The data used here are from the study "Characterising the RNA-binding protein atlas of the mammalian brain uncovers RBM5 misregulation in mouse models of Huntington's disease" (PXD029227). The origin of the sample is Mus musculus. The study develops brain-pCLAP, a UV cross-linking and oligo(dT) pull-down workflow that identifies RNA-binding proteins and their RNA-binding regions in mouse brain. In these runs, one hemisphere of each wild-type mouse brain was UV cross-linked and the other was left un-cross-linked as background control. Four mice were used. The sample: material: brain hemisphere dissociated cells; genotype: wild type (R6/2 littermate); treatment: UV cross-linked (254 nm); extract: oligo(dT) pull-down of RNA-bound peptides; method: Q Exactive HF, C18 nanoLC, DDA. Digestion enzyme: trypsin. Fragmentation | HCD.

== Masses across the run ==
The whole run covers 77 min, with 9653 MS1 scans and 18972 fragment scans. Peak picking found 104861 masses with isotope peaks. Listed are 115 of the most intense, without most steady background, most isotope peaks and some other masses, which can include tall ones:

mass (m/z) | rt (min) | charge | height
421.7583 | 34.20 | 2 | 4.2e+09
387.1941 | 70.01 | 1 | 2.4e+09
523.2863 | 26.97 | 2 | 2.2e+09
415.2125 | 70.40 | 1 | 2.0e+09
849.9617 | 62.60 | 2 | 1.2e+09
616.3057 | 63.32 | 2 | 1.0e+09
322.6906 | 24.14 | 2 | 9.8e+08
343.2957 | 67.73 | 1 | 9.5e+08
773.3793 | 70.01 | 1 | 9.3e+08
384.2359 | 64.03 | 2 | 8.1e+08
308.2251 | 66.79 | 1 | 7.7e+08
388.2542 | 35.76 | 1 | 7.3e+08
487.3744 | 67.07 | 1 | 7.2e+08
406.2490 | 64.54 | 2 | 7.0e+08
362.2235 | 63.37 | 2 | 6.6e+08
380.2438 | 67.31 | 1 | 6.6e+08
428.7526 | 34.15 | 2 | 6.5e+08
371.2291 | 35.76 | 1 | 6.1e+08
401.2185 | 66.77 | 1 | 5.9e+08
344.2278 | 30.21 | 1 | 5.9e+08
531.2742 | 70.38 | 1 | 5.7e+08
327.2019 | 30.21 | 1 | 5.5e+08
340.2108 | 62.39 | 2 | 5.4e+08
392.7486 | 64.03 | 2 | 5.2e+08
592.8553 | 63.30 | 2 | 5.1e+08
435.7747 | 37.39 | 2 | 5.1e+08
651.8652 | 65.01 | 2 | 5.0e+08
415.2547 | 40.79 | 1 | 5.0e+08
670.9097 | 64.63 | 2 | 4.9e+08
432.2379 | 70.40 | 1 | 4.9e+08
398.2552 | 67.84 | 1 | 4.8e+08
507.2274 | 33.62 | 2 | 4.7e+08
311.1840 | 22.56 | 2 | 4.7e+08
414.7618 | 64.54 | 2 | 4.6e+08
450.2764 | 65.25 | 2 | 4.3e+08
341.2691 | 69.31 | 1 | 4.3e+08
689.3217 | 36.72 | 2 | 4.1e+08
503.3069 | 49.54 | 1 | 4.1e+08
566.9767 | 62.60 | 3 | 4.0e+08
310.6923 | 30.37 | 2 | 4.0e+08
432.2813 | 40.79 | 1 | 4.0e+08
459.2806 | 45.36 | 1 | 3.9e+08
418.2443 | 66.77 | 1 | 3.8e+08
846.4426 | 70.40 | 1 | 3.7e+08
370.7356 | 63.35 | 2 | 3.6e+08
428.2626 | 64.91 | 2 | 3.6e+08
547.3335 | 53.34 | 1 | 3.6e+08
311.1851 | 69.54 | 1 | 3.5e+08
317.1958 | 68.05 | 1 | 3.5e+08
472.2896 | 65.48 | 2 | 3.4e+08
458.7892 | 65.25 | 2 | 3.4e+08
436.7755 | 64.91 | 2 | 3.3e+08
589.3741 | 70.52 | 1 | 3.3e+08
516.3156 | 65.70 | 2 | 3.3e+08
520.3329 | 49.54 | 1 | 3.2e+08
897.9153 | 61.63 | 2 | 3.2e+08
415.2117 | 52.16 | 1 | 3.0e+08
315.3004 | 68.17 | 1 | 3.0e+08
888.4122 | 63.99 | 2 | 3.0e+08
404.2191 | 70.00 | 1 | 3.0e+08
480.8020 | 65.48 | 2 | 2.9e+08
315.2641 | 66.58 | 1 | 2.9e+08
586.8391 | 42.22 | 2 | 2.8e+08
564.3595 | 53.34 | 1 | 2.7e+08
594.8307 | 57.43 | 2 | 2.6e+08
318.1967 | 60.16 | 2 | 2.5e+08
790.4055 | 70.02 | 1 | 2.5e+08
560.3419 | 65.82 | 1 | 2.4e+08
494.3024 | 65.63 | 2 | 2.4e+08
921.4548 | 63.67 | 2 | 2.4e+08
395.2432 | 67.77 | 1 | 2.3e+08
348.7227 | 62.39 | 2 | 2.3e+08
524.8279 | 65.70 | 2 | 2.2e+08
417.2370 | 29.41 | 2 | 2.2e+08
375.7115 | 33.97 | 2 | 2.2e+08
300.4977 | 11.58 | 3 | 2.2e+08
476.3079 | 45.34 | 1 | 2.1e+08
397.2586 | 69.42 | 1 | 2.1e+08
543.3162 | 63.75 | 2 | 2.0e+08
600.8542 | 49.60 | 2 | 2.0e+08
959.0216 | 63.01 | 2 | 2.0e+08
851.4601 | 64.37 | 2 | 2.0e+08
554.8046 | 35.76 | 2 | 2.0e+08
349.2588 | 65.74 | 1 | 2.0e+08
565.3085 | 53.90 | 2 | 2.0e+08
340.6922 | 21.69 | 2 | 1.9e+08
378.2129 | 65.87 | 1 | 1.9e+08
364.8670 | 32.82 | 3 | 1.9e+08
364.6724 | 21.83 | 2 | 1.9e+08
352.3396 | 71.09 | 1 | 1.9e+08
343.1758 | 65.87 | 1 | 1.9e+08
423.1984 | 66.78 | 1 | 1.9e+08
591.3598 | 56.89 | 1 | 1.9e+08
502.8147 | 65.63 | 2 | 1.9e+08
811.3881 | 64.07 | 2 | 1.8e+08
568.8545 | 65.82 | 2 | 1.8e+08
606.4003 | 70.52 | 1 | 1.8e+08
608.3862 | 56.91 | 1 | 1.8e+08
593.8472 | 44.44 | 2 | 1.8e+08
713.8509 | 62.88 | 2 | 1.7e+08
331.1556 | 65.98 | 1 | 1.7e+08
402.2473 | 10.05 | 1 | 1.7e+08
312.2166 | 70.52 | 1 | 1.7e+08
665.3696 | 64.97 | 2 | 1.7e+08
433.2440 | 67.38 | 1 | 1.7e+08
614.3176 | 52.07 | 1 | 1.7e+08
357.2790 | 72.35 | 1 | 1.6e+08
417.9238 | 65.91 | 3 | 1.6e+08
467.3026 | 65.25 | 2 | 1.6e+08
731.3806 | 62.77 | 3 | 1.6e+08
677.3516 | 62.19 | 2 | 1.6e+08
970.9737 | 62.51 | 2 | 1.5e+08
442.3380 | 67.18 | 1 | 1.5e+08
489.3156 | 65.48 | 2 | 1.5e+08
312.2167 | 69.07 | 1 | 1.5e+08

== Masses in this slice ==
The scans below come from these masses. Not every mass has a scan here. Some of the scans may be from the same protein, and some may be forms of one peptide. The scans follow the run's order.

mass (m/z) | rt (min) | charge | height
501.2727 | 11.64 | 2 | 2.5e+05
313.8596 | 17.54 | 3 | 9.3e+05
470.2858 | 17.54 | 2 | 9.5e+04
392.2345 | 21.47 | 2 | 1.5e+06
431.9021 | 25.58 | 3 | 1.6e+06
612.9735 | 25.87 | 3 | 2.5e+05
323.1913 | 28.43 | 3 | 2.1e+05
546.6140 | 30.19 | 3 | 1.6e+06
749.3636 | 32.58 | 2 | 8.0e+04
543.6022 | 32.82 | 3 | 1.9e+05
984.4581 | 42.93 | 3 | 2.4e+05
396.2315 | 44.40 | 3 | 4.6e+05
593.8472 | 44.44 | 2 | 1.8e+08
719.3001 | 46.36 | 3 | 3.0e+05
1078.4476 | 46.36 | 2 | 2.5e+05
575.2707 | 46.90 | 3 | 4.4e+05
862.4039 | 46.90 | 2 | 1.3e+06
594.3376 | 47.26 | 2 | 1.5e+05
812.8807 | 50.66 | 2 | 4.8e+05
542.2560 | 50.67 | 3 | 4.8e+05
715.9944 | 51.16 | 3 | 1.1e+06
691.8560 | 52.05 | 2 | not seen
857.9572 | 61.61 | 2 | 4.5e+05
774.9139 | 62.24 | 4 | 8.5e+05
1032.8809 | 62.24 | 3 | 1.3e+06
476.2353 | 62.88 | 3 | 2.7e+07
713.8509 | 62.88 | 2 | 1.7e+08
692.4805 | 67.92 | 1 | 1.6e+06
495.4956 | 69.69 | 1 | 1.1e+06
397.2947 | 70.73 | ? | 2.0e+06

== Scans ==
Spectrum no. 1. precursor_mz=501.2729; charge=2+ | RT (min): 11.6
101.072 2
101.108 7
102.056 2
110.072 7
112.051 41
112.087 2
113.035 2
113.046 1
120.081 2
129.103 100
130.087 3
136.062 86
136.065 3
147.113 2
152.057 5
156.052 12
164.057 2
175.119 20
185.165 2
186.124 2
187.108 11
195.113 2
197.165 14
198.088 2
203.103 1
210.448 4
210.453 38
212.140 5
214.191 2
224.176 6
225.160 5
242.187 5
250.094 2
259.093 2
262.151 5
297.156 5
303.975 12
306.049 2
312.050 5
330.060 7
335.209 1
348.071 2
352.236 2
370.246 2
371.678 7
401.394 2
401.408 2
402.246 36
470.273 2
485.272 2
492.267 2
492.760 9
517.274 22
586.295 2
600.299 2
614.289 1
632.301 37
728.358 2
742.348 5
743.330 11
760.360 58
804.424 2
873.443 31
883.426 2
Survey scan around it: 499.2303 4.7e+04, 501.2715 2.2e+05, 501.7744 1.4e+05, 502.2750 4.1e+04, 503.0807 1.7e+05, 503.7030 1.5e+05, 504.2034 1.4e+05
Candidate: KIQN[Deamidated]DAGVR
Assignment confidence: 0.99
Protein: Far upstream element-binding protein 2 (Khsrp, Q3U0V1) (or a close relative)
Assignments: 175.12: y1, 402.25: y4, 517.27: y5, 632.30: y6, 760.36: y7, 873.44: y8, 242.19: b2, 370.25: b3, 485.27: b4, 600.30: b5, 728.36: b7, 614.29: y6-H2O, 742.35: y7-H2O, 743.33: y7-NH3, 371.68: y7-H2O^2+, 224.18: b2-H2O, 225.16: b2-NH3, 352.24: b3-H2O, 101.11: a1, 214.19: a2, 492.27: precursor-H2O^2+, 492.76: precursor-NH3^2+, 101.07: Q immonium, 112.09: R-NH3 immonium

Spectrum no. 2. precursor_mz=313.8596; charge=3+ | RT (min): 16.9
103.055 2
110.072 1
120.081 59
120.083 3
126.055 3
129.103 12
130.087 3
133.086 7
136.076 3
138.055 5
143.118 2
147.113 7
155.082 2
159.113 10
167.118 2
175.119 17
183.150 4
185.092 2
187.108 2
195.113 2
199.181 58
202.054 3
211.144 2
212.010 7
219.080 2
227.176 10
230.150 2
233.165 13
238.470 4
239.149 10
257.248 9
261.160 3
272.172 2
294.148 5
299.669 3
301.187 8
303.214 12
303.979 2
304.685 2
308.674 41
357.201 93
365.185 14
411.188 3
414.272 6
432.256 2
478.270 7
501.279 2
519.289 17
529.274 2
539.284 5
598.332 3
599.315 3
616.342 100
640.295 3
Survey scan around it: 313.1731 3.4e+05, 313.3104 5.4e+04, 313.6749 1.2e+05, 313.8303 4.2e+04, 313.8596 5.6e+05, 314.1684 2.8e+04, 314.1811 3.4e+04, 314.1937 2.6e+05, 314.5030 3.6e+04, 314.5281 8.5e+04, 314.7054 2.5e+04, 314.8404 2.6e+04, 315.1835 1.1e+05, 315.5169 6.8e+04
Candidate: LLPPSEKR
Assignment confidence: 0.99
Protein: Heterogeneous nuclear ribonucleoprotein U-like protein 2 (Hnrnpul2, Q00PI9)
Assignments: 175.12: y1, 303.21: y2, 432.26: y3, 519.29: y4, 616.34: y5, 308.67: y5^2+, 357.20: y6^2+, 238.47: y6^3+, 227.18: b2, 501.28: y4-H2O, 598.33: y5-H2O, 599.32: y5-NH3, 299.67: y5-H2O^2+, 199.18: a2, 167.12: int PP-CO, 183.15: int LP-CO, 185.09: int PS, 195.11: int PP, 211.14: int LP, 411.19: int PPSE, 539.28: int PPSEK

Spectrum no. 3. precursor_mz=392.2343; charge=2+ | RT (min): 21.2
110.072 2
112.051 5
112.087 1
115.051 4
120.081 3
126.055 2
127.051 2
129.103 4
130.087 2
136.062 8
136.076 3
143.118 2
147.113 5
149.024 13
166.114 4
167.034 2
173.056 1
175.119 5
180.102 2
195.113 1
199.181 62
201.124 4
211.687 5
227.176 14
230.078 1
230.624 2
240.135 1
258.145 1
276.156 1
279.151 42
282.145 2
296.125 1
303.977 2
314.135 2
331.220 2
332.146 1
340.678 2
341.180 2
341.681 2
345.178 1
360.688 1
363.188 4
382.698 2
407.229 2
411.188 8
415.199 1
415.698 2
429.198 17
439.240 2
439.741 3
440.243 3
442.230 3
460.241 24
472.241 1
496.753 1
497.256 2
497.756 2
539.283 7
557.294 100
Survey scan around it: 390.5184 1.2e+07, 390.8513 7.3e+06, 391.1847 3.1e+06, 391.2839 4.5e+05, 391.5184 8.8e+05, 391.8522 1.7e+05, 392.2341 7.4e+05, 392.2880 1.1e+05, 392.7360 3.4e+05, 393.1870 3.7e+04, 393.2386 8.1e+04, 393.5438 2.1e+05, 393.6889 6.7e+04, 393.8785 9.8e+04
Against scan 2, this peptide measures about 156.10 Da lighter. Recurring here: scan 2's b2. Moved by the same mass, divided by the ion's charge: that scan's y2 to 147.11 (y1 here), y3 to 276.16 (y2 here), y4 to 363.19 (y3 here), y5 to 460.24 (y4 here), y5^2+ to 230.62 (y4^2+ here).
Candidate: LLPPSEK
Assignment confidence: 0.98
Protein: Heterogeneous nuclear ribonucleoprotein U-like protein 2 (Hnrnpul2, Q00PI9)
Assignments: 147.11: y1, 276.16: y2, 363.19: y3, 460.24: y4, 230.62: y4^2+, 557.29: y5, 279.15: y5^2+, 227.18: b2, 129.10: y1-H2O, 130.09: y1-NH3, 258.15: y2-H2O, 345.18: y3-H2O, 442.23: y4-H2O, 539.28: y5-H2O, 199.18: a2, 195.11: int PP, 282.15: int PPS, 296.13: int PSE-H2O, 314.14: int PSE, 411.19: int PPSE

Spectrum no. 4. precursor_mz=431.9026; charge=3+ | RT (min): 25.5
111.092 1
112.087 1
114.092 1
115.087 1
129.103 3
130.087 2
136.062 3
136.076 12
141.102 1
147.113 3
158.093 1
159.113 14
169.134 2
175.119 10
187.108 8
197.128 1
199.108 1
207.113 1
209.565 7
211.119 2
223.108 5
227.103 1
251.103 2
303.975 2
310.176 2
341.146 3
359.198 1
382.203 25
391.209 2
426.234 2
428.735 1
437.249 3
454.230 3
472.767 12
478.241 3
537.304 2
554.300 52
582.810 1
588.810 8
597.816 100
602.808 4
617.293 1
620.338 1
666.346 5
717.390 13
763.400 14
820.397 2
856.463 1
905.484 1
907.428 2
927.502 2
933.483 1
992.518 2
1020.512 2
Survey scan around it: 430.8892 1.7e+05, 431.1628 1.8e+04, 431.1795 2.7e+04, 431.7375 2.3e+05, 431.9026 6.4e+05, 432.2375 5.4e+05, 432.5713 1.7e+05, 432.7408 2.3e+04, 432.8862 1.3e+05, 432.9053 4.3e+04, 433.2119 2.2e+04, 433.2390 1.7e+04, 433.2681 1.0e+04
Candidate: VSYARPSSASIR
Assignment confidence: 0.99
Protein: ELAV-like protein 4 (Elavl4, Q61701) (or a close relative)
Assignments: 175.12: y1, 620.34: y6, 717.39: y7, 359.20: y7^2+, 437.25: y8^2+, 472.77: y9^2+, 554.30: y10^2+, 597.82: y11^2+, 187.11: b2, 158.09: y1-NH3, 856.46: y8-NH3, 428.74: y8-NH3^2+, 927.50: y9-NH3, 588.81: y11-H2O^2+, 159.11: a2, 223.11: int SY-CO, 251.10: int SY, 391.21: int YAR, 478.24: int SYAR, 112.09: R-NH3 immonium, 136.08: Y immonium

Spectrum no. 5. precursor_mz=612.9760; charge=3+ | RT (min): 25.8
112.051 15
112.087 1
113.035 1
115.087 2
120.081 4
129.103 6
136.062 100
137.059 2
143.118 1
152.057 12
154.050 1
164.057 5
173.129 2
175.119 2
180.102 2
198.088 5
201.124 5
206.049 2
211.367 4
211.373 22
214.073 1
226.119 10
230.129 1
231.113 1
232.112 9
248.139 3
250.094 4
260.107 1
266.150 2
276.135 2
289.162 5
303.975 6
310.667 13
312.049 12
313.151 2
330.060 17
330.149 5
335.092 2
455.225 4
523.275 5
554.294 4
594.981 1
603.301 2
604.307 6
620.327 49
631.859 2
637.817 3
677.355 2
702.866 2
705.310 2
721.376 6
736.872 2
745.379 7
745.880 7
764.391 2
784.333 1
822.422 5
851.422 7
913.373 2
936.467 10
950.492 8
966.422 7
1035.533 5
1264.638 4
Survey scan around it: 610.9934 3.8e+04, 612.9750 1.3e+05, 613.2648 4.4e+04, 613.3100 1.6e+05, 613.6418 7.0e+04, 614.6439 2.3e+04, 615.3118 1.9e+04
Candidate: LSM[Oxidation]PQSAAVNTTPPHNR
Assignment confidence: 0.99
Protein: Ral GTPase-activating protein subunit beta (Ralgapb, Q8BQZ4)
Assignments: 175.12: y1, 289.16: y2, 523.28: y4, 620.33: y5, 310.67: y5^2+, 721.38: y6, 822.42: y7, 936.47: y8, 1035.53: y9, 1264.64: y12, 745.38: y14^2+, 201.12: b2, 603.30: y5-NH3, 736.87: y14-NH3^2+, 330.15: b3-H2O, 173.13: a2, 313.15: int PQS, 455.23: int PQSAA, 554.29: int PQSAAV, 112.09: R-NH3 immonium, 745.88: y14^2+ iso1

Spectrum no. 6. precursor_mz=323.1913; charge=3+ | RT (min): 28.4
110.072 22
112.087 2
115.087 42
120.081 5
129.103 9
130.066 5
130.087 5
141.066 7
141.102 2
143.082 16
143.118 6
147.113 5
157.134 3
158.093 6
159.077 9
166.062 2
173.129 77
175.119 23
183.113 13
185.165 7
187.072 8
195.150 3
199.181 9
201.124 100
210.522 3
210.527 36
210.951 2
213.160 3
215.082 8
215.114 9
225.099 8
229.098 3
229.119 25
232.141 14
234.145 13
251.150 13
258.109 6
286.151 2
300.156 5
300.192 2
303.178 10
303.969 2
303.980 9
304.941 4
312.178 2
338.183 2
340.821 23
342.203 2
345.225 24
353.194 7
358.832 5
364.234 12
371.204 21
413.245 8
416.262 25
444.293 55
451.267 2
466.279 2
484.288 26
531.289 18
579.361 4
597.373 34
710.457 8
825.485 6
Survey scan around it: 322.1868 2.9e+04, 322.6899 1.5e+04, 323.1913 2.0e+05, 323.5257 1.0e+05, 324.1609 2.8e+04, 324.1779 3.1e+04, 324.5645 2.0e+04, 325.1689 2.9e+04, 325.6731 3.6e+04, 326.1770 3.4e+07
Candidate: AADLLLHSK
Assignment confidence: 0.99
Protein: Sortilin-related receptor (Sorl1, O88307)
Assignments: 147.11: y1, 234.15: y2, 371.20: y3, 484.29: y4, 710.46: y6, 825.49: y7, 413.25: y7^2+, 143.08: b2, 258.11: b3, 129.10: y1-H2O, 130.09: y1-NH3, 353.19: y3-H2O, 466.28: y4-H2O, 115.09: a2, 300.16: int ADL, 338.18: int LHS, 342.20: int DLL, 364.23: int LLH, 451.27: int LLHS, 110.07: H immonium

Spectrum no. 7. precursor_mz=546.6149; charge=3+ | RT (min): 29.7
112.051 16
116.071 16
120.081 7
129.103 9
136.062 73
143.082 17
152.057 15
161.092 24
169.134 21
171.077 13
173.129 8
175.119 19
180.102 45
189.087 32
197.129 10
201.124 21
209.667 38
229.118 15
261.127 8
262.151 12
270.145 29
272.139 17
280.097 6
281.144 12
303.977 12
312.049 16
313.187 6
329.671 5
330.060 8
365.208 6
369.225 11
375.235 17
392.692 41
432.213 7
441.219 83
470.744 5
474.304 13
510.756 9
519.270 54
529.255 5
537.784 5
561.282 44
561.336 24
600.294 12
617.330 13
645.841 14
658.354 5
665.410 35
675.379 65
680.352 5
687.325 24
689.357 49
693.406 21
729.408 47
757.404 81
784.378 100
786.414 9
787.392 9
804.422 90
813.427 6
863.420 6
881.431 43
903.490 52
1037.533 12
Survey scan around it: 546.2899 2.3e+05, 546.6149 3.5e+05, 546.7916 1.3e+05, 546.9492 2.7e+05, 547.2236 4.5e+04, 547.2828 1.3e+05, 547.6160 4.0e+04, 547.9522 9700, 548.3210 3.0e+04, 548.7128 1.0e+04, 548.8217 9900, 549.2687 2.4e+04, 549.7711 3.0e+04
Candidate: RLM[Oxidation]SGPVPPSAC[Carbamidomethyl]PPR
Assignment confidence: 0.99
Protein: ELAV-like protein 4 (Elavl4, Q61701)
Assignments: 175.12: y1, 369.23: y3, 529.26: y4, 600.29: y5, 687.33: y6, 784.38: y7, 392.69: y7^2+, 881.43: y8, 441.22: y8^2+, 561.28: b5, 281.14: b5^2+, 329.67: b6^2+, 757.40: b7, 863.42: y8-H2O, 432.21: y8-H2O^2+, 272.14: b5-H2O^2+, 693.41: b7-CH4SO, 729.41: a7

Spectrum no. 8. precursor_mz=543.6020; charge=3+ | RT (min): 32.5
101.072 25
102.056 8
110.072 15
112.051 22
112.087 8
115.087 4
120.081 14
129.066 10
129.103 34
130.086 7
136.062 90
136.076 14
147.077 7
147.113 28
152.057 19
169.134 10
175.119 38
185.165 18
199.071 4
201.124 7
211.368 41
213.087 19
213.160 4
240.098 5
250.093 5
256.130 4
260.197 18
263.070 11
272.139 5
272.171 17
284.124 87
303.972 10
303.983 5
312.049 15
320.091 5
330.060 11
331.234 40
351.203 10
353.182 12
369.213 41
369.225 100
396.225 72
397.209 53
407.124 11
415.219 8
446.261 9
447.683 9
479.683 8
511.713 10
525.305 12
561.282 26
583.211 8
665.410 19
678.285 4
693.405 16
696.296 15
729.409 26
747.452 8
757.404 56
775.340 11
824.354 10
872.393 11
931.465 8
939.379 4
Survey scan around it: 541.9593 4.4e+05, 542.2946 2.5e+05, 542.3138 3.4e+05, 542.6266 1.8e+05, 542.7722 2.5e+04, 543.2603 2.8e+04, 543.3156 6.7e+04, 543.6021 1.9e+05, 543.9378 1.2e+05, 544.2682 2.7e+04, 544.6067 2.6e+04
Against scan 7, the neutral mass is about 9.04 Da lighter. Shared peaks include that scan's b5, b7, y1 and y3. Moved by the same mass: that scan's y6 to 678.29, y7 to 775.34, y8 to 872.39.
Candidate: RLM[Oxidation]SGPVPPSAC[Trioxidation]PPR
Assignment confidence: 0.85
Protein: ELAV-like protein 4 (Elavl4, Q61701)
Assignments: 175.12: y1, 272.17: y2, 369.23: y3, 678.29: y6, 775.34: y7, 872.39: y8, 561.28: b5, 757.40: b7, 272.14: b5-H2O^2+, 693.41: b7-CH4SO, 729.41: a7, 256.13: int PSA, 320.09: int AC[Trioxidation]P, 351.20: int GPVP, 353.18: int PPSA, 407.12: int PSAC[Trioxidation], 112.09: R-NH3 immonium

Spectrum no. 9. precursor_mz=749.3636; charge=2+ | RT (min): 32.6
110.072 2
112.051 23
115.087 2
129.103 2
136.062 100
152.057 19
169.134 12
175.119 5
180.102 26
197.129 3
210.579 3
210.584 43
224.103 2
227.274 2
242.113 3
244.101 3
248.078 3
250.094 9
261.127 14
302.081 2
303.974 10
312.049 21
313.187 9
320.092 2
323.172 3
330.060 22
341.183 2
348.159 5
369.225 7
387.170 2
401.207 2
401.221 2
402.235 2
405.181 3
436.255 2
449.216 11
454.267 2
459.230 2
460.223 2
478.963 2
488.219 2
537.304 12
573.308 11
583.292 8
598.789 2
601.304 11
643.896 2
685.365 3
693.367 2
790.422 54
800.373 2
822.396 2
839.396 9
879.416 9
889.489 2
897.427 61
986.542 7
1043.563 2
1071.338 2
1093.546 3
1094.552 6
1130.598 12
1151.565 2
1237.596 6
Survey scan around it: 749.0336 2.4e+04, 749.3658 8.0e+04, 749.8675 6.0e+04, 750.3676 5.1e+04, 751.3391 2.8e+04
Candidate: LM[Oxidation]SGPVPP[Oxidation]SAC[Carbamidomethyl]PPR
Assignment confidence: 0.65
Protein: ELAV-like protein 4 (Elavl4, Q61701), if the peptide is right
Assignments: 175.12: y1, 369.23: y3, 800.37: y7, 897.43: y8, 449.22: y8^2+, 1093.55: y10, 1237.60: y12, 261.13: b2, 348.16: b3, 405.18: b4, 601.30: b6, 879.42: y8-H2O, 197.13: b2-CH4SO, 341.18: b4-CH4SO, 387.17: b4-H2O, 537.30: b6-CH4SO, 583.29: b6-H2O, 573.31: a6, 224.10: int SGP-H2O, 242.11: int SGP

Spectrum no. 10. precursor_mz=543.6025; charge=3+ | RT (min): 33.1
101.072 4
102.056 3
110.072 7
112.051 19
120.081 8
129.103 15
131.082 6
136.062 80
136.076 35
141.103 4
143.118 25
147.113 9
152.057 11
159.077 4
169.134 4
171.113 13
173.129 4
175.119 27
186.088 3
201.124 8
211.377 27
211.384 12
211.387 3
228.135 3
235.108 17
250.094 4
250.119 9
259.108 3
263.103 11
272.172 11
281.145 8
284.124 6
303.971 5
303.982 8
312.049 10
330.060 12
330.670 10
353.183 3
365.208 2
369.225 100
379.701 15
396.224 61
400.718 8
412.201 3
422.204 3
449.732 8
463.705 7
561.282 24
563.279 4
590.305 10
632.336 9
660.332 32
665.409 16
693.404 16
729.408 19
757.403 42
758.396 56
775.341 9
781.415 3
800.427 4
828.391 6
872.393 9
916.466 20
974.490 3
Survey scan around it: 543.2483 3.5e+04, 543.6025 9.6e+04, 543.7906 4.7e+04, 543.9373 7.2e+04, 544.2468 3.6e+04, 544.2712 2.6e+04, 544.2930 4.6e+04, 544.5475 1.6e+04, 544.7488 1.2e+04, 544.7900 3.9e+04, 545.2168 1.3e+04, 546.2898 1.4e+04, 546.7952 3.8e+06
Same precursor as scan 8. The peaks in common include scan 8's b5, b7, y1, y2, y3, y7 and y8.
Candidate: RLM[Oxidation]SGPVPPSAC[Trioxidation]PPR
Assignment confidence: 0.85
Protein: ELAV-like protein 4 (Elavl4, Q61701)
Assignments: 175.12: y1, 272.17: y2, 369.23: y3, 775.34: y7, 872.39: y8, 561.28: b5, 281.15: b5^2+, 757.40: b7, 693.40: b7-CH4SO, 729.41: a7, 353.18: int PPSA

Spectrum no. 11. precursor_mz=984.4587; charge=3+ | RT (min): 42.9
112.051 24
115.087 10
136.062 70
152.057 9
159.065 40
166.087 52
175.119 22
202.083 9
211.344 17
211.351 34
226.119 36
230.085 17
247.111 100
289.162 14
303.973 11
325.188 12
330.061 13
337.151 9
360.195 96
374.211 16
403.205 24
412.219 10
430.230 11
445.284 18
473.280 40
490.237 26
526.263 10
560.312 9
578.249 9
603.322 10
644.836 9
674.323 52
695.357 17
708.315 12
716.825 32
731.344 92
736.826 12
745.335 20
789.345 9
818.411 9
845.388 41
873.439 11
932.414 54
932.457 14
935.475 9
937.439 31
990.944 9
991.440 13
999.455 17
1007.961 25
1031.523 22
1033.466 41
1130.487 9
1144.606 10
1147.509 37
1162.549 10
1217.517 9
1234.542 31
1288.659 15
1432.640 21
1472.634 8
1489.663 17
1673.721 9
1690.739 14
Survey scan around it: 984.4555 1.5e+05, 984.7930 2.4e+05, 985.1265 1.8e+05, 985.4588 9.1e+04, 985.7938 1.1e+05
Candidate: VM[Oxidation]IISTM[Oxidation]EPQVSNGPTSNTSNGPSSNNR
Assignment confidence: 0.99
Protein: a variant or close relative of ELAV-like protein 4 (Elavl4, Q61701)
Assignments: 175.12: y1, 289.16: y2, 403.21: y3, 490.24: y4, 674.32: y6, 731.34: y7, 845.39: y8, 932.41: y9, 1033.47: y10, 1147.51: y11, 1234.54: y12, 1432.64: y14, 716.83: y14^2+, 1489.66: y15, 745.34: y15^2+, 1690.74: y17, 1007.96: y20^2+, 247.11: b2, 360.20: b3, 473.28: b4, 560.31: b5, 937.44: b8, 1162.55: b10, 1130.49: y11-NH3, 1217.52: y12-NH3, 708.32: y14-NH3^2+, 1472.63: y15-NH3, 736.83: y15-NH3^2+, 1673.72: y17-NH3, 999.46: y20-NH3^2+, 873.44: b8-CH4SO, 445.28: a4, 202.08: int SN, 226.12: int PQ, 325.19: int PQV, 374.21: int M[Oxidation]II, 412.22: int PQVS, 526.26: int PQVSN

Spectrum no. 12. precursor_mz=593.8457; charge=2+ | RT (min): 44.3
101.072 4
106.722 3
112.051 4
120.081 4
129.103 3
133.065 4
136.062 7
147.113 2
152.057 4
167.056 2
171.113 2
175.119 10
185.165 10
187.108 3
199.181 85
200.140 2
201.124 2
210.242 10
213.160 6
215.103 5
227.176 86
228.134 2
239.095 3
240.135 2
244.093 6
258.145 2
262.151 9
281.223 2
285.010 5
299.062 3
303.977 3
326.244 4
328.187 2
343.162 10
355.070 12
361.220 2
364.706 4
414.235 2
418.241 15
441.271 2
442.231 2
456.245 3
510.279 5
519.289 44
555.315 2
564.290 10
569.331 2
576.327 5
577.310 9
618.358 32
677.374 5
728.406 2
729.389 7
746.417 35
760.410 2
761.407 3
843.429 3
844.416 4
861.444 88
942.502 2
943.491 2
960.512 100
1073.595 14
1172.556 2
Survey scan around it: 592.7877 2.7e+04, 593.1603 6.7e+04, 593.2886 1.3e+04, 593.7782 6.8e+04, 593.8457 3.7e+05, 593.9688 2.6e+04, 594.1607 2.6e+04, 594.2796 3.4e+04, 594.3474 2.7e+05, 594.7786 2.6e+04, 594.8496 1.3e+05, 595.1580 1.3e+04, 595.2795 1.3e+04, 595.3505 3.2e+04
Candidate: ILVDQVTGVSR
Assignment confidence: 0.99
Protein: ELAV-like protein 4 (Elavl4, Q61701)
Assignments: 175.12: y1, 262.15: y2, 361.22: y3, 418.24: y4, 519.29: y5, 618.36: y6, 746.42: y7, 861.44: y8, 960.51: y9, 1073.60: y10, 227.18: b2, 326.24: b3, 441.27: b4, 569.33: b5, 728.41: y7-H2O, 729.39: y7-NH3, 364.71: y7-H2O^2+, 843.43: y8-H2O, 844.42: y8-NH3, 942.50: y9-H2O, 943.49: y9-NH3, 199.18: a2, 185.17: int LV-CO, 187.11: int VS, 200.14: int QV-CO, 201.12: int VT, 213.16: int LV, 215.10: int VD, 228.13: int QV, 240.14: int VTG-H2O, 244.09: int DQ, 258.15: int VTG, 328.19: int LVD, 343.16: int VDQ, 442.23: int VDQV, 456.25: int LVDQ, 101.07: Q immonium

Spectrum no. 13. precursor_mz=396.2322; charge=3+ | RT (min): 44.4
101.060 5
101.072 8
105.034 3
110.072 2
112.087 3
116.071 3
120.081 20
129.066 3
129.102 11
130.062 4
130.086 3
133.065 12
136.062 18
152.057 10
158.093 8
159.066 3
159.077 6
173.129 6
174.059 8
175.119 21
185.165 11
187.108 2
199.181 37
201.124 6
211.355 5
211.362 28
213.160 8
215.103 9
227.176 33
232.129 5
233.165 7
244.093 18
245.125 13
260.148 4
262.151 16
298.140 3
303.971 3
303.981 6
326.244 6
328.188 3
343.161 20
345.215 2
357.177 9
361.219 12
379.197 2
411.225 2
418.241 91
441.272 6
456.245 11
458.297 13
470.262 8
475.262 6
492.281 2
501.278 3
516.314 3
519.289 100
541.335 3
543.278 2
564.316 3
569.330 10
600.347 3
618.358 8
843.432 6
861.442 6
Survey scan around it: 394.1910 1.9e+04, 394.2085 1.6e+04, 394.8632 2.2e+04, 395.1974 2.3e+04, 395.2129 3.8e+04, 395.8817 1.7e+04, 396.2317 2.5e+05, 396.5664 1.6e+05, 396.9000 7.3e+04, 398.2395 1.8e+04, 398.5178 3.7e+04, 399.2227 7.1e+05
Same neutral mass as scan 12, in a different charge state and at about the same time. Shared peaks include scan 12's b5, y1, y2, y3, y4, y5, y6 and y8.
Candidate: ILVDQVTGVSR
Assignment confidence: 0.99
Protein: ELAV-like protein 4 (Elavl4, Q61701)
Assignments: 175.12: y1, 262.15: y2, 361.22: y3, 418.24: y4, 519.29: y5, 260.15: y5^2+, 618.36: y6, 861.44: y8, 227.18: b2, 326.24: b3, 441.27: b4, 569.33: b5, 158.09: y1-NH3, 245.13: y2-NH3, 501.28: y5-H2O, 600.35: y6-H2O, 843.43: y8-H2O, 199.18: a2, 541.34: a5, 159.08: int TG, 173.13: int VT-CO, 185.17: int LV-CO, 187.11: int VS, 201.12: int VT, 213.16: int LV, 215.10: int VD, 244.09: int DQ, 328.19: int LVD, 343.16: int VDQ, 456.25: int LVDQ, 101.07: Q immonium, 112.09: R-NH3 immonium

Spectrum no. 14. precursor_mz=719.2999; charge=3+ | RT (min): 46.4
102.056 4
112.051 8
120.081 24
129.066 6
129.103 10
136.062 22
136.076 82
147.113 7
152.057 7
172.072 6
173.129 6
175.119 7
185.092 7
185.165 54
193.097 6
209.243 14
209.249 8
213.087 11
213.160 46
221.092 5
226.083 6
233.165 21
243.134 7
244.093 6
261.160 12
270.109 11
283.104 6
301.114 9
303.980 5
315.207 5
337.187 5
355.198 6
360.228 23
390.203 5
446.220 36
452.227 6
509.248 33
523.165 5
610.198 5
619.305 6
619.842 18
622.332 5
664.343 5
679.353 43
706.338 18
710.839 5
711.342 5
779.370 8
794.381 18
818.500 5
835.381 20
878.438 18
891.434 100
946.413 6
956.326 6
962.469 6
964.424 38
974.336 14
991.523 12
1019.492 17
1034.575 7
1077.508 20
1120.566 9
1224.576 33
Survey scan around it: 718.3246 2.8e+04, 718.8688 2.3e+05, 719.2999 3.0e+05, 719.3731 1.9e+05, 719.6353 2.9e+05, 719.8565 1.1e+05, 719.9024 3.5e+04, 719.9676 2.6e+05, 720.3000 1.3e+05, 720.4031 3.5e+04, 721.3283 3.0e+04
Candidate: M[Oxidation]GM[Oxidation]GNSYSGGYGAPDGLGGYGR
Assignment confidence: 0.99
Protein: Heterogeneous nuclear ribonucleoprotein H3 (Hnrnph3, D3Z3N4)
Assignments: 175.12: y1, 452.23: y4, 509.25: y5, 622.33: y6, 679.35: y7, 794.38: y8, 891.43: y9, 446.22: y9^2+, 962.47: y10, 1019.49: y11, 523.17: b5, 610.20: b6, 974.34: b10, 956.33: b10-H2O, 270.11: int PDG, 136.08: Y immonium
Likely interfering peptide: IVFLEESSQQEK, charge 2, m/z 718.87; its peaks: 147.11: y1, 213.16: b2, 360.23: b3, 619.31: y5, 706.34: y6, 835.38: y7, 964.42: y8, 1077.51: y9, 1224.58: y10

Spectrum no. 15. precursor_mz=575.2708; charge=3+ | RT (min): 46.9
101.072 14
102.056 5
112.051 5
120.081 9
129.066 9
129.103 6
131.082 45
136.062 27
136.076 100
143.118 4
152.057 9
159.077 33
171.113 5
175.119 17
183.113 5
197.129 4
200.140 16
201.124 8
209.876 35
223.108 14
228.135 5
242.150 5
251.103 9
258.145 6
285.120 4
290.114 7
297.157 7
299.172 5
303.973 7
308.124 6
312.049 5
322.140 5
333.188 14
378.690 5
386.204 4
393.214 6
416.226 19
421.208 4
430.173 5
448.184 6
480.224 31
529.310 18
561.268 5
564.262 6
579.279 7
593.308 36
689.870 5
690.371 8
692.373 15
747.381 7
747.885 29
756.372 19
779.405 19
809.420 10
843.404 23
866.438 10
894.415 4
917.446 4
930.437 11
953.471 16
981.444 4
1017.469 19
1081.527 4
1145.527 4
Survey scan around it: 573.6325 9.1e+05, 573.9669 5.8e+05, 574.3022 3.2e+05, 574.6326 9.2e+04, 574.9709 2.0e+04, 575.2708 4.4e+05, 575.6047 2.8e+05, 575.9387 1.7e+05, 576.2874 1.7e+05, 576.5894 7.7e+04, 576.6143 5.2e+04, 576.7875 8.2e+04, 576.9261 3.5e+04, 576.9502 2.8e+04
Candidate: SAYSGLQSSSYLM[Oxidation]SAR
Assignment confidence: 0.99
Protein: Neurofilament light polypeptide (Nefl, P08551)
Assignments: 175.12: y1, 333.19: y3, 480.22: y4, 593.31: y5, 297.16: y5^2+, 756.37: y6, 378.69: y6^2+, 843.40: y7, 930.44: y8, 1017.47: y9, 1145.53: y10, 159.08: b2, 322.14: b3, 579.28: b6, 416.23: y4-CH4SO, 529.31: y5-CH4SO, 692.37: y6-CH4SO, 779.41: y7-CH4SO, 866.44: y8-CH4SO, 953.47: y9-CH4SO, 1081.53: y10-CH4SO, 564.26: y10-H2O^2+, 448.18: b5-H2O, 561.27: b6-H2O, 131.08: a2, 143.12: int GL-CO, 171.11: int GL, 223.11: int YS-CO, 242.15: int LQ, 251.10: int YS, 258.15: int SGL, 290.11: int YSG-H2O, 299.17: int GLQ, 308.12: int YSG, 386.20: int SGLQ, 421.21: int YSGL, 101.07: Q immonium, 136.08: Y immonium

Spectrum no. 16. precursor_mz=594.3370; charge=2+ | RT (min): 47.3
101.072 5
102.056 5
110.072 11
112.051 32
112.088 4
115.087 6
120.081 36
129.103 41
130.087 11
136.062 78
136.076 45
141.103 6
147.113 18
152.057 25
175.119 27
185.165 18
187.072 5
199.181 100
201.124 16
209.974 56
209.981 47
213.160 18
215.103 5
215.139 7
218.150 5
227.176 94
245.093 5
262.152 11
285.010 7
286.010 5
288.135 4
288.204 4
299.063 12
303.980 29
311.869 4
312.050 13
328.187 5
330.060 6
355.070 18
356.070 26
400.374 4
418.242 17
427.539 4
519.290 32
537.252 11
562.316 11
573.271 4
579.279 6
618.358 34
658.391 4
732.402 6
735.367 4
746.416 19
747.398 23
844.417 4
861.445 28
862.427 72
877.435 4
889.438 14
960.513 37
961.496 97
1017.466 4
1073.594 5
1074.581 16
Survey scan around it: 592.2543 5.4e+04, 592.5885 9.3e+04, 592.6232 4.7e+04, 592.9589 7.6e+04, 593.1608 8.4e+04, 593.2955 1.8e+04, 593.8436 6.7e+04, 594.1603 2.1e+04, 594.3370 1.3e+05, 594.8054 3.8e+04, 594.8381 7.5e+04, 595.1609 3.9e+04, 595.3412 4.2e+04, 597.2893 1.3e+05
Against scan 12, this peptide measures about 0.98 Da heavier. Shared peaks include scan 12's b2, y1, y2, y4, y5 and y6. Moved by the same mass: scan 12's y7 to 747.40, y8 to 862.43, y9 to 961.50, y10 to 1074.58.
Candidate: ILVDQ[Deamidated]VTGVSR
Assignment confidence: 0.98
Protein: ELAV-like protein 4 (Elavl4, Q61701)
Assignments: 175.12: y1, 262.15: y2, 418.24: y4, 519.29: y5, 618.36: y6, 747.40: y7, 862.43: y8, 961.50: y9, 1074.58: y10, 227.18: b2, 844.42: y8-H2O, 199.18: a2, 328.19: int LVD, 112.09: R-NH3 immonium

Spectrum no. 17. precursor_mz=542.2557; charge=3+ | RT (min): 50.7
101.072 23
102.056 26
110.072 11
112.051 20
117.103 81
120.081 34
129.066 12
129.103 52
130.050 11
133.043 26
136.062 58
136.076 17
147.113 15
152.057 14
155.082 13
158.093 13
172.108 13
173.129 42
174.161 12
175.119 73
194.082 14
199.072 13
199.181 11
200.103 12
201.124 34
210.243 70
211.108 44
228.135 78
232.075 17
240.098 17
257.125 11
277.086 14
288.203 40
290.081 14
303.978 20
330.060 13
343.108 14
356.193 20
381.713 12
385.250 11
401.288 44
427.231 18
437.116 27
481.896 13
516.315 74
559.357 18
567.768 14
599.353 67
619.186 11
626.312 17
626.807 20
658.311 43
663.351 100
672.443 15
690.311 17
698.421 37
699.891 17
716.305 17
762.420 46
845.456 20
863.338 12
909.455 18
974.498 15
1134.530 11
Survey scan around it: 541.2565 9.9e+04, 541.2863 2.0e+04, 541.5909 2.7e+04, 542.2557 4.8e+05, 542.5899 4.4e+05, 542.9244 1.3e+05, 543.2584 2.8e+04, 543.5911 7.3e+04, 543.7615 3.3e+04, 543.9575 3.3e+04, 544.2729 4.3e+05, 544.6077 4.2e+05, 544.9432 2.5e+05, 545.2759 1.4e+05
Candidate: VQQAC[Carbamidomethyl]EM[Oxidation]VM[Oxidation]DILR
Assignment confidence: 0.99
Protein: Far upstream element-binding protein 2 (Khsrp, Q3U0V1)
Assignments: 175.12: y1, 288.20: y2, 401.29: y3, 516.32: y4, 663.35: y5, 762.42: y6, 381.71: y6^2+, 909.46: y7, 228.14: b2, 356.19: b3, 427.23: b4, 716.31: b6, 863.34: b7, 158.09: y1-NH3, 599.35: y5-CH4SO, 698.42: y6-CH4SO, 845.46: y7-CH4SO, 974.50: y8-CH4SO, 1134.53: y9-CH4SO, 690.31: y11-H2O^2+, 211.11: b2-NH3, 437.12: int C[Carbamidomethyl]EM[Oxidation], 101.07: Q immonium, 102.06: E immonium, 133.04: C(cam) immonium

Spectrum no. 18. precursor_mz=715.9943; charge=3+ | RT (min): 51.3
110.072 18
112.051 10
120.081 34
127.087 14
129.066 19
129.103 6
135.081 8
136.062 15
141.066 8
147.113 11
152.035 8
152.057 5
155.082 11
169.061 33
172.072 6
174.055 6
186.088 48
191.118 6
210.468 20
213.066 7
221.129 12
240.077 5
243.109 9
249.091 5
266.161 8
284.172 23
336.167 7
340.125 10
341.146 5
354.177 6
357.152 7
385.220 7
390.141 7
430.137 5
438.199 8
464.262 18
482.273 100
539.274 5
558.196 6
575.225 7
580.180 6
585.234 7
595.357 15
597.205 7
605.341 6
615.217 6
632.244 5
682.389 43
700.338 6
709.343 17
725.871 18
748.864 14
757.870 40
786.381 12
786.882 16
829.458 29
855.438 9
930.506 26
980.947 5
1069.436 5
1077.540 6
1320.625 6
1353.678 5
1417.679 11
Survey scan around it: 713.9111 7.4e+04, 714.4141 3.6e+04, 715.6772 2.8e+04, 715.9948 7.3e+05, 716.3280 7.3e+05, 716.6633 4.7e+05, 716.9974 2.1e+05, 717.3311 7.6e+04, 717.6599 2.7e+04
Candidate: GQGNW[Dioxidation]GPPGGEM[Oxidation]TFSIPTHK
Assignment confidence: 0.90
Protein: Far upstream element-binding protein 2 (Khsrp, Q3U0V1)
Assignments: 147.11: y1, 284.17: y2, 385.22: y3, 482.27: y4, 595.36: y5, 682.39: y6, 829.46: y7, 930.51: y8, 1077.54: y9, 539.27: y9^2+, 1320.63: y12, 1417.68: y13, 709.34: y13^2+, 757.87: y14^2+, 786.38: y15^2+, 980.95: y18^2+, 186.09: b2, 243.11: b3, 357.15: b4, 575.23: b5, 632.24: b6, 1069.44: b11, 129.10: y1-H2O, 266.16: y2-H2O, 464.26: y4-H2O, 1353.68: y13-CH4SO, 700.34: y13-H2O^2+, 725.87: y14-CH4SO^2+, 748.86: y14-H2O^2+, 169.06: b2-NH3, 340.13: b4-NH3, 558.20: b5-NH3, 615.22: b6-NH3, 127.09: int GP-CO, 155.08: int GP, 172.07: int GN, 249.09: int M[Oxidation]T, 336.17: int PTH, 341.15: int PGGE, 390.14: int GNW[Dioxidation], 438.20: int PPGGE, 585.23: int PPGGEM[Oxidation], 110.07: H immonium, 120.08: F immonium, 786.88: y15^2+ iso1

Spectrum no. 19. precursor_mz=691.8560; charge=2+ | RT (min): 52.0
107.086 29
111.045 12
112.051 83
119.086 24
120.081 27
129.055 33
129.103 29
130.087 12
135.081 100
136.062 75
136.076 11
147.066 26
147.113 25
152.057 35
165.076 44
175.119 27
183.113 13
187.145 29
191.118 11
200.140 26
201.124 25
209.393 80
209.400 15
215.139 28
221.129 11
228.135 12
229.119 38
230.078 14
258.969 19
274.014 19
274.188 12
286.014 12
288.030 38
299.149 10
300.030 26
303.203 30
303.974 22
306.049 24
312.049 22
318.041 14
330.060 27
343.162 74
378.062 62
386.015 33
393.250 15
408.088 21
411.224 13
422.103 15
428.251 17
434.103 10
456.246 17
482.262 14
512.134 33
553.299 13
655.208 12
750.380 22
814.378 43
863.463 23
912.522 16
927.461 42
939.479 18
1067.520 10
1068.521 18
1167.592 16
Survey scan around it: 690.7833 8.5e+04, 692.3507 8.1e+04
Candidate: LDNLLNM[Dioxidation]AYGVK
Assignment confidence: 0.90
Protein: ELAV-like protein 4 (Elavl4, Q61701) (or a close relative)
Assignments: 147.11: y1, 303.20: y3, 814.38: y7, 927.46: y8, 229.12: b2, 343.16: b3, 456.25: b4, 129.10: y1-H2O, 130.09: y1-NH3, 201.12: a2, 428.25: a4, 136.08: Y immonium

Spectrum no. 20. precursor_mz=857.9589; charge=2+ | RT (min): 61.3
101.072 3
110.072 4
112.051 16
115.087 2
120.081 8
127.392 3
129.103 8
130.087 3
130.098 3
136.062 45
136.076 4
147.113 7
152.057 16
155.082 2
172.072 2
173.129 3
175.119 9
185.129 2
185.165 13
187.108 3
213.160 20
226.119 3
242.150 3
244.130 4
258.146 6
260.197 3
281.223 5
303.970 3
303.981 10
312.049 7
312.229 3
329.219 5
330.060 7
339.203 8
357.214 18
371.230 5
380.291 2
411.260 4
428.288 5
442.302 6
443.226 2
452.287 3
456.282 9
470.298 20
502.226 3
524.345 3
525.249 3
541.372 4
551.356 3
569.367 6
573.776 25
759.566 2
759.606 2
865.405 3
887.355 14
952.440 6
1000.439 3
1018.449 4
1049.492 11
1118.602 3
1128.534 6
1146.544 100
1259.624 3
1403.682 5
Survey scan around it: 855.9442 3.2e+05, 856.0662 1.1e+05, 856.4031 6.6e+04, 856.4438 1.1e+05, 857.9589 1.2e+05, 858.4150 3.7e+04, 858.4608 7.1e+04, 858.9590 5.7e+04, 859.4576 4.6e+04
Candidate: VLVSGLPPSGSW[Dioxidation]QDLK
Assignment confidence: 0.85
Protein: Serine/arginine-rich splicing factor 9 (Srsf9, Q9D0B0)
Assignments: 147.11: y1, 260.20: y2, 865.41: y7, 952.44: y8, 1049.49: y9, 525.25: y9^2+, 1146.54: y10, 573.78: y10^2+, 1259.62: y11, 1403.68: y13, 213.16: b2, 312.23: b3, 456.28: b5, 569.37: b6, 129.10: y1-H2O, 130.09: y1-NH3, 357.21: y3-H2O, 1128.53: y10-H2O, 551.36: b6-H2O, 185.17: a2, 428.29: a5, 541.37: a6, 187.11: int VS, 226.12: int VSG-H2O, 244.13: int VSG, 258.15: int SGL, 101.07: Q immonium

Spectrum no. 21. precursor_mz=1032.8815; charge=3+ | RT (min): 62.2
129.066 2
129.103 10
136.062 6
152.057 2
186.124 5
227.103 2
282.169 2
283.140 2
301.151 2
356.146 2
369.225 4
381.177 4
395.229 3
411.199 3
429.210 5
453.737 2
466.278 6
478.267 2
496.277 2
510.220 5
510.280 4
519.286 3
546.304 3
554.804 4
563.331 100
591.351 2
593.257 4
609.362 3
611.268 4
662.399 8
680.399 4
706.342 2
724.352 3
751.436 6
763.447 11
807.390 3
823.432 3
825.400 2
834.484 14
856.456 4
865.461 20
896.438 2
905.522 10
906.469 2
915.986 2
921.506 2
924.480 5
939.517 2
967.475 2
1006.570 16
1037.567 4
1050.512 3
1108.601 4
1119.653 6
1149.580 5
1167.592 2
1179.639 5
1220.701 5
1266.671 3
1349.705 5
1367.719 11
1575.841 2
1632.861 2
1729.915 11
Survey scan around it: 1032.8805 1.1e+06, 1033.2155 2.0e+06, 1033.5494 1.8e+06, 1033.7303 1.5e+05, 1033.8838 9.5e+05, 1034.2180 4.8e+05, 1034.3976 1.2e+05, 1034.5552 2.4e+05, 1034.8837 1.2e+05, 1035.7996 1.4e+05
Candidate: GADGKPPSLTLAASTPGPEETLTAATVPPPPR
Assignment confidence: 0.99
Protein: Protein PRRC2A (Prrc2a, Q7TSC1)
Assignments: 369.23: y3, 466.28: y4, 563.33: y5, 282.17: y5^2+, 662.40: y6, 763.45: y7, 834.48: y8, 905.52: y9, 1006.57: y10, 1119.65: y11, 1220.70: y12, 1575.84: y15, 1632.86: y16, 1729.92: y17, 865.46: y17^2+, 915.99: y18^2+, 129.07: b2, 429.21: b5, 823.43: b9, 924.48: b10, 1037.57: b11, 519.29: b11^2+, 1108.60: b12, 554.80: b12^2+, 1179.64: b13, 1266.67: b14, 1367.72: b15, 1167.59: b25^2+, 546.30: y5-NH3, 856.46: y17-H2O^2+, 411.20: b5-H2O, 906.47: b10-H2O, 453.74: b10-H2O^2+, 510.28: b11-H2O^2+, 1349.71: b15-H2O, 186.12: int GK, 227.10: int PE, 301.15: int DGK, 356.15: int PEE, 381.18: int PGPE, 395.23: int PPSL, 496.28: int PPSLT, 510.22: int PGPEE, 609.36: int PPSLTL, 611.27: int PGPEET

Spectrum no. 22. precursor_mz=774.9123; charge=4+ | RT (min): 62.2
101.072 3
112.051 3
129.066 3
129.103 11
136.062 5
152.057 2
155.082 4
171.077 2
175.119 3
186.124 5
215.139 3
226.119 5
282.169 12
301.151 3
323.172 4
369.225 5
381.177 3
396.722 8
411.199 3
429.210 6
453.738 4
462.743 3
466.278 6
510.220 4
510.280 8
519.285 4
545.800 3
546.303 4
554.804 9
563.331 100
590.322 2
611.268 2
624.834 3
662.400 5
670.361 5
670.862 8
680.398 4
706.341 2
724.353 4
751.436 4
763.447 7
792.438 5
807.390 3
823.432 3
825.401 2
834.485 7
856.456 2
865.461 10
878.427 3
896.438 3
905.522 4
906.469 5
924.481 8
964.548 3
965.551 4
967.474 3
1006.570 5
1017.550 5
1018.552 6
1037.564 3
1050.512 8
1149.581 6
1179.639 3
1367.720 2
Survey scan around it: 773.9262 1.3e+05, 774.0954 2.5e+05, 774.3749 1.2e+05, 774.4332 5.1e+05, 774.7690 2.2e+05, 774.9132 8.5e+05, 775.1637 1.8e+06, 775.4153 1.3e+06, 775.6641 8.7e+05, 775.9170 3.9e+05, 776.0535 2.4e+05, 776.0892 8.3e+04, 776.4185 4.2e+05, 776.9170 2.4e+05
Same neutral mass as scan 21, in a different charge state and at about the same time. Shared peaks include that scan's y5, y5^2+, y6, y7, y8, y9, y10 and y17^2+.
Candidate: GADGKPPSLTLAASTPGPEETLTAATVPPPPR
Assignment confidence: 0.99
Protein: Protein PRRC2A (Prrc2a, Q7TSC1)
Assignments: 175.12: y1, 369.23: y3, 466.28: y4, 563.33: y5, 282.17: y5^2+, 662.40: y6, 763.45: y7, 834.49: y8, 905.52: y9, 1006.57: y10, 865.46: y17^2+, 129.07: b2, 429.21: b5, 823.43: b9, 924.48: b10, 462.74: b10^2+, 1037.56: b11, 519.29: b11^2+, 554.80: b12^2+, 1179.64: b13, 590.32: b13^2+, 1367.72: b15, 546.30: y5-NH3, 856.46: y17-H2O^2+, 411.20: b5-H2O, 906.47: b10-H2O, 453.74: b10-H2O^2+, 510.28: b11-H2O^2+, 545.80: b12-H2O^2+, 624.83: b14-H2O^2+, 101.07: a2, 155.08: int PG, 186.12: int GK, 215.14: int LT, 301.15: int DGK, 381.18: int PGPE, 510.22: int PGPEE, 611.27: int PGPEET

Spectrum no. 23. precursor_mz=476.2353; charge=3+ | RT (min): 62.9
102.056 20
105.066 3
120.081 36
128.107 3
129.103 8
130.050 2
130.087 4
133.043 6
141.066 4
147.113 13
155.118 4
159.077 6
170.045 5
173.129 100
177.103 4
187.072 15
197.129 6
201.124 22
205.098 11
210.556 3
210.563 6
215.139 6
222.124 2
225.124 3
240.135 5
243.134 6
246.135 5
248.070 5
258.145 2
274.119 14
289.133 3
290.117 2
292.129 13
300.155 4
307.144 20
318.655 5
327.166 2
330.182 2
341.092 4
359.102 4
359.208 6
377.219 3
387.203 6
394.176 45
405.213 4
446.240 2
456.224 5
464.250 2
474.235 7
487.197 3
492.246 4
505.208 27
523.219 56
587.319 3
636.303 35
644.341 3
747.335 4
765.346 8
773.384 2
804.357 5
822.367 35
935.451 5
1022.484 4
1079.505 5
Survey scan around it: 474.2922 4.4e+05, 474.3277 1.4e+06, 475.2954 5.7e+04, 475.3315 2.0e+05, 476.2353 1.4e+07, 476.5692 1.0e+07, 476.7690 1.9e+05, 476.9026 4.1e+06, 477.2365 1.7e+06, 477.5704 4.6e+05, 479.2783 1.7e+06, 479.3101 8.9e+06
Candidate: SLFGSIGEIESC[Carbamidomethyl]K
Assignment confidence: 0.99
Protein: ELAV-like protein 4 (Elavl4, Q61701) (or a close relative)
Assignments: 147.11: y1, 307.14: y2, 394.18: y3, 523.22: y4, 636.30: y5, 318.66: y5^2+, 765.35: y6, 822.37: y7, 935.45: y8, 1022.48: y9, 1079.51: y10, 201.12: b2, 405.21: b4, 492.25: b5, 129.10: y1-H2O, 130.09: y1-NH3, 289.13: y2-H2O, 290.12: y2-NH3, 505.21: y4-H2O, 747.34: y6-H2O, 804.36: y7-H2O, 330.18: b3-H2O, 387.20: b4-H2O, 474.24: b5-H2O, 587.32: b6-H2O, 644.34: b7-H2O, 773.38: b8-H2O, 173.13: a2, 377.22: a4, 464.25: a5, 159.08: int GE-CO, 177.10: int FG-CO, 187.07: int GE, 205.10: int FG, 215.14: int EI-CO, 225.12: int EI-H2O, 240.14: int GSI-H2O, 243.13: int EI, 248.07: int SC[Carbamidomethyl], 258.15: int GSI, 274.12: int FGS-H2O, 292.13: int FGS, 300.16: int IGE, 102.06: E immonium, 120.08: F immonium, 133.04: C(cam) immonium

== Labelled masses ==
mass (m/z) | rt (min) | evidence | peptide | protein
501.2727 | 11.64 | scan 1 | KIQN[Deamidated]DAGVR | Khsrp (or a close relative)
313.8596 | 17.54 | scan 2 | LLPPSEKR | Hnrnpul2
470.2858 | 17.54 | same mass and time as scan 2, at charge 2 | LLPPSEKR | Hnrnpul2
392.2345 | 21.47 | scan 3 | LLPPSEK | Hnrnpul2
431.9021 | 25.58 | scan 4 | VSYARPSSASIR | Elavl4 (or a close relative)
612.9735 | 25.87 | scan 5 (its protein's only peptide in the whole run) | LSM[Oxidation]PQSAAVNTTPPHNR | Ralgapb (rests on one peptide)
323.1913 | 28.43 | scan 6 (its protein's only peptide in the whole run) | AADLLLHSK | Sorl1 (rests on one peptide)
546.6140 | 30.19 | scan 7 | RLM[Oxidation]SGPVPPSAC[Carbamidomethyl]PPR | Elavl4
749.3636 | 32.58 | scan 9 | LM[Oxidation]SGPVPP[Oxidation]SAC[Carbamidomethyl]PPR (uncertain) | Elavl4, if the peptide is right
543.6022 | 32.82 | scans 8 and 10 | RLM[Oxidation]SGPVPPSAC[Trioxidation]PPR | Elavl4
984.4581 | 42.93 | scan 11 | VM[Oxidation]IISTM[Oxidation]EPQVSNGPTSNTSNGPSSNNR | a variant or close relative of Elavl4
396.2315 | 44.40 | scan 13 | ILVDQVTGVSR | Elavl4
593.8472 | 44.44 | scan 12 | ILVDQVTGVSR | Elavl4
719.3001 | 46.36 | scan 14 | M[Oxidation]GM[Oxidation]GNSYSGGYGAPDGLGGYGR | Hnrnph3
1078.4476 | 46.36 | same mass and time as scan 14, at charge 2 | M[Oxidation]GM[Oxidation]GNSYSGGYGAPDGLGGYGR | Hnrnph3
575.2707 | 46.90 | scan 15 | SAYSGLQSSSYLM[Oxidation]SAR | Nefl
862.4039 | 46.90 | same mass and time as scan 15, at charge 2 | SAYSGLQSSSYLM[Oxidation]SAR | Nefl
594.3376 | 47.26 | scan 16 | ILVDQ[Deamidated]VTGVSR | Elavl4
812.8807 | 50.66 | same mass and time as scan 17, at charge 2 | VQQAC[Carbamidomethyl]EM[Oxidation]VM[Oxidation]DILR | Khsrp
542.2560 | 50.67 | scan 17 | VQQAC[Carbamidomethyl]EM[Oxidation]VM[Oxidation]DILR | Khsrp
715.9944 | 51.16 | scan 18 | GQGNW[Dioxidation]GPPGGEM[Oxidation]TFSIPTHK | Khsrp
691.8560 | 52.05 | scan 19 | LDNLLNM[Dioxidation]AYGVK | Elavl4 (or a close relative)
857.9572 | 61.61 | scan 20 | VLVSGLPPSGSW[Dioxidation]QDLK | Srsf9
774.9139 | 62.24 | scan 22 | GADGKPPSLTLAASTPGPEETLTAATVPPPPR | Prrc2a
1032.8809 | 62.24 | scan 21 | GADGKPPSLTLAASTPGPEETLTAATVPPPPR | Prrc2a
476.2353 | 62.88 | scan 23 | SLFGSIGEIESC[Carbamidomethyl]K | Elavl4 (or a close relative)
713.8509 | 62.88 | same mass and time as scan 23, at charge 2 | SLFGSIGEIESC[Carbamidomethyl]K | Elavl4 (or a close relative)
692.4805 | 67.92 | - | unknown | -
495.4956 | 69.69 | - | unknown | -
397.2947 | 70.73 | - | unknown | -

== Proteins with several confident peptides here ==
- Scans 1, 17 and 18: 3 peptides of Far upstream element-binding protein 2 (Khsrp, Q3U0V1). These scans cover residues 293-305, 348-356 and 417-436 of its 748 residues. 1 of the peptides could also come from a close relative.
- Scans 2 and 3: 2 peptides of Heterogeneous nuclear ribonucleoprotein U-like protein 2 (Hnrnpul2, Q00PI9). These scans cover residues 630-637 of its 745 residues.
- Scans 4, 7, 8, 10, 11, 12, 13, 16, 19 and 23: 6 peptides of ELAV-like protein 4 (Elavl4, Q61701) or of its close relatives. Scan 9 may belong here too.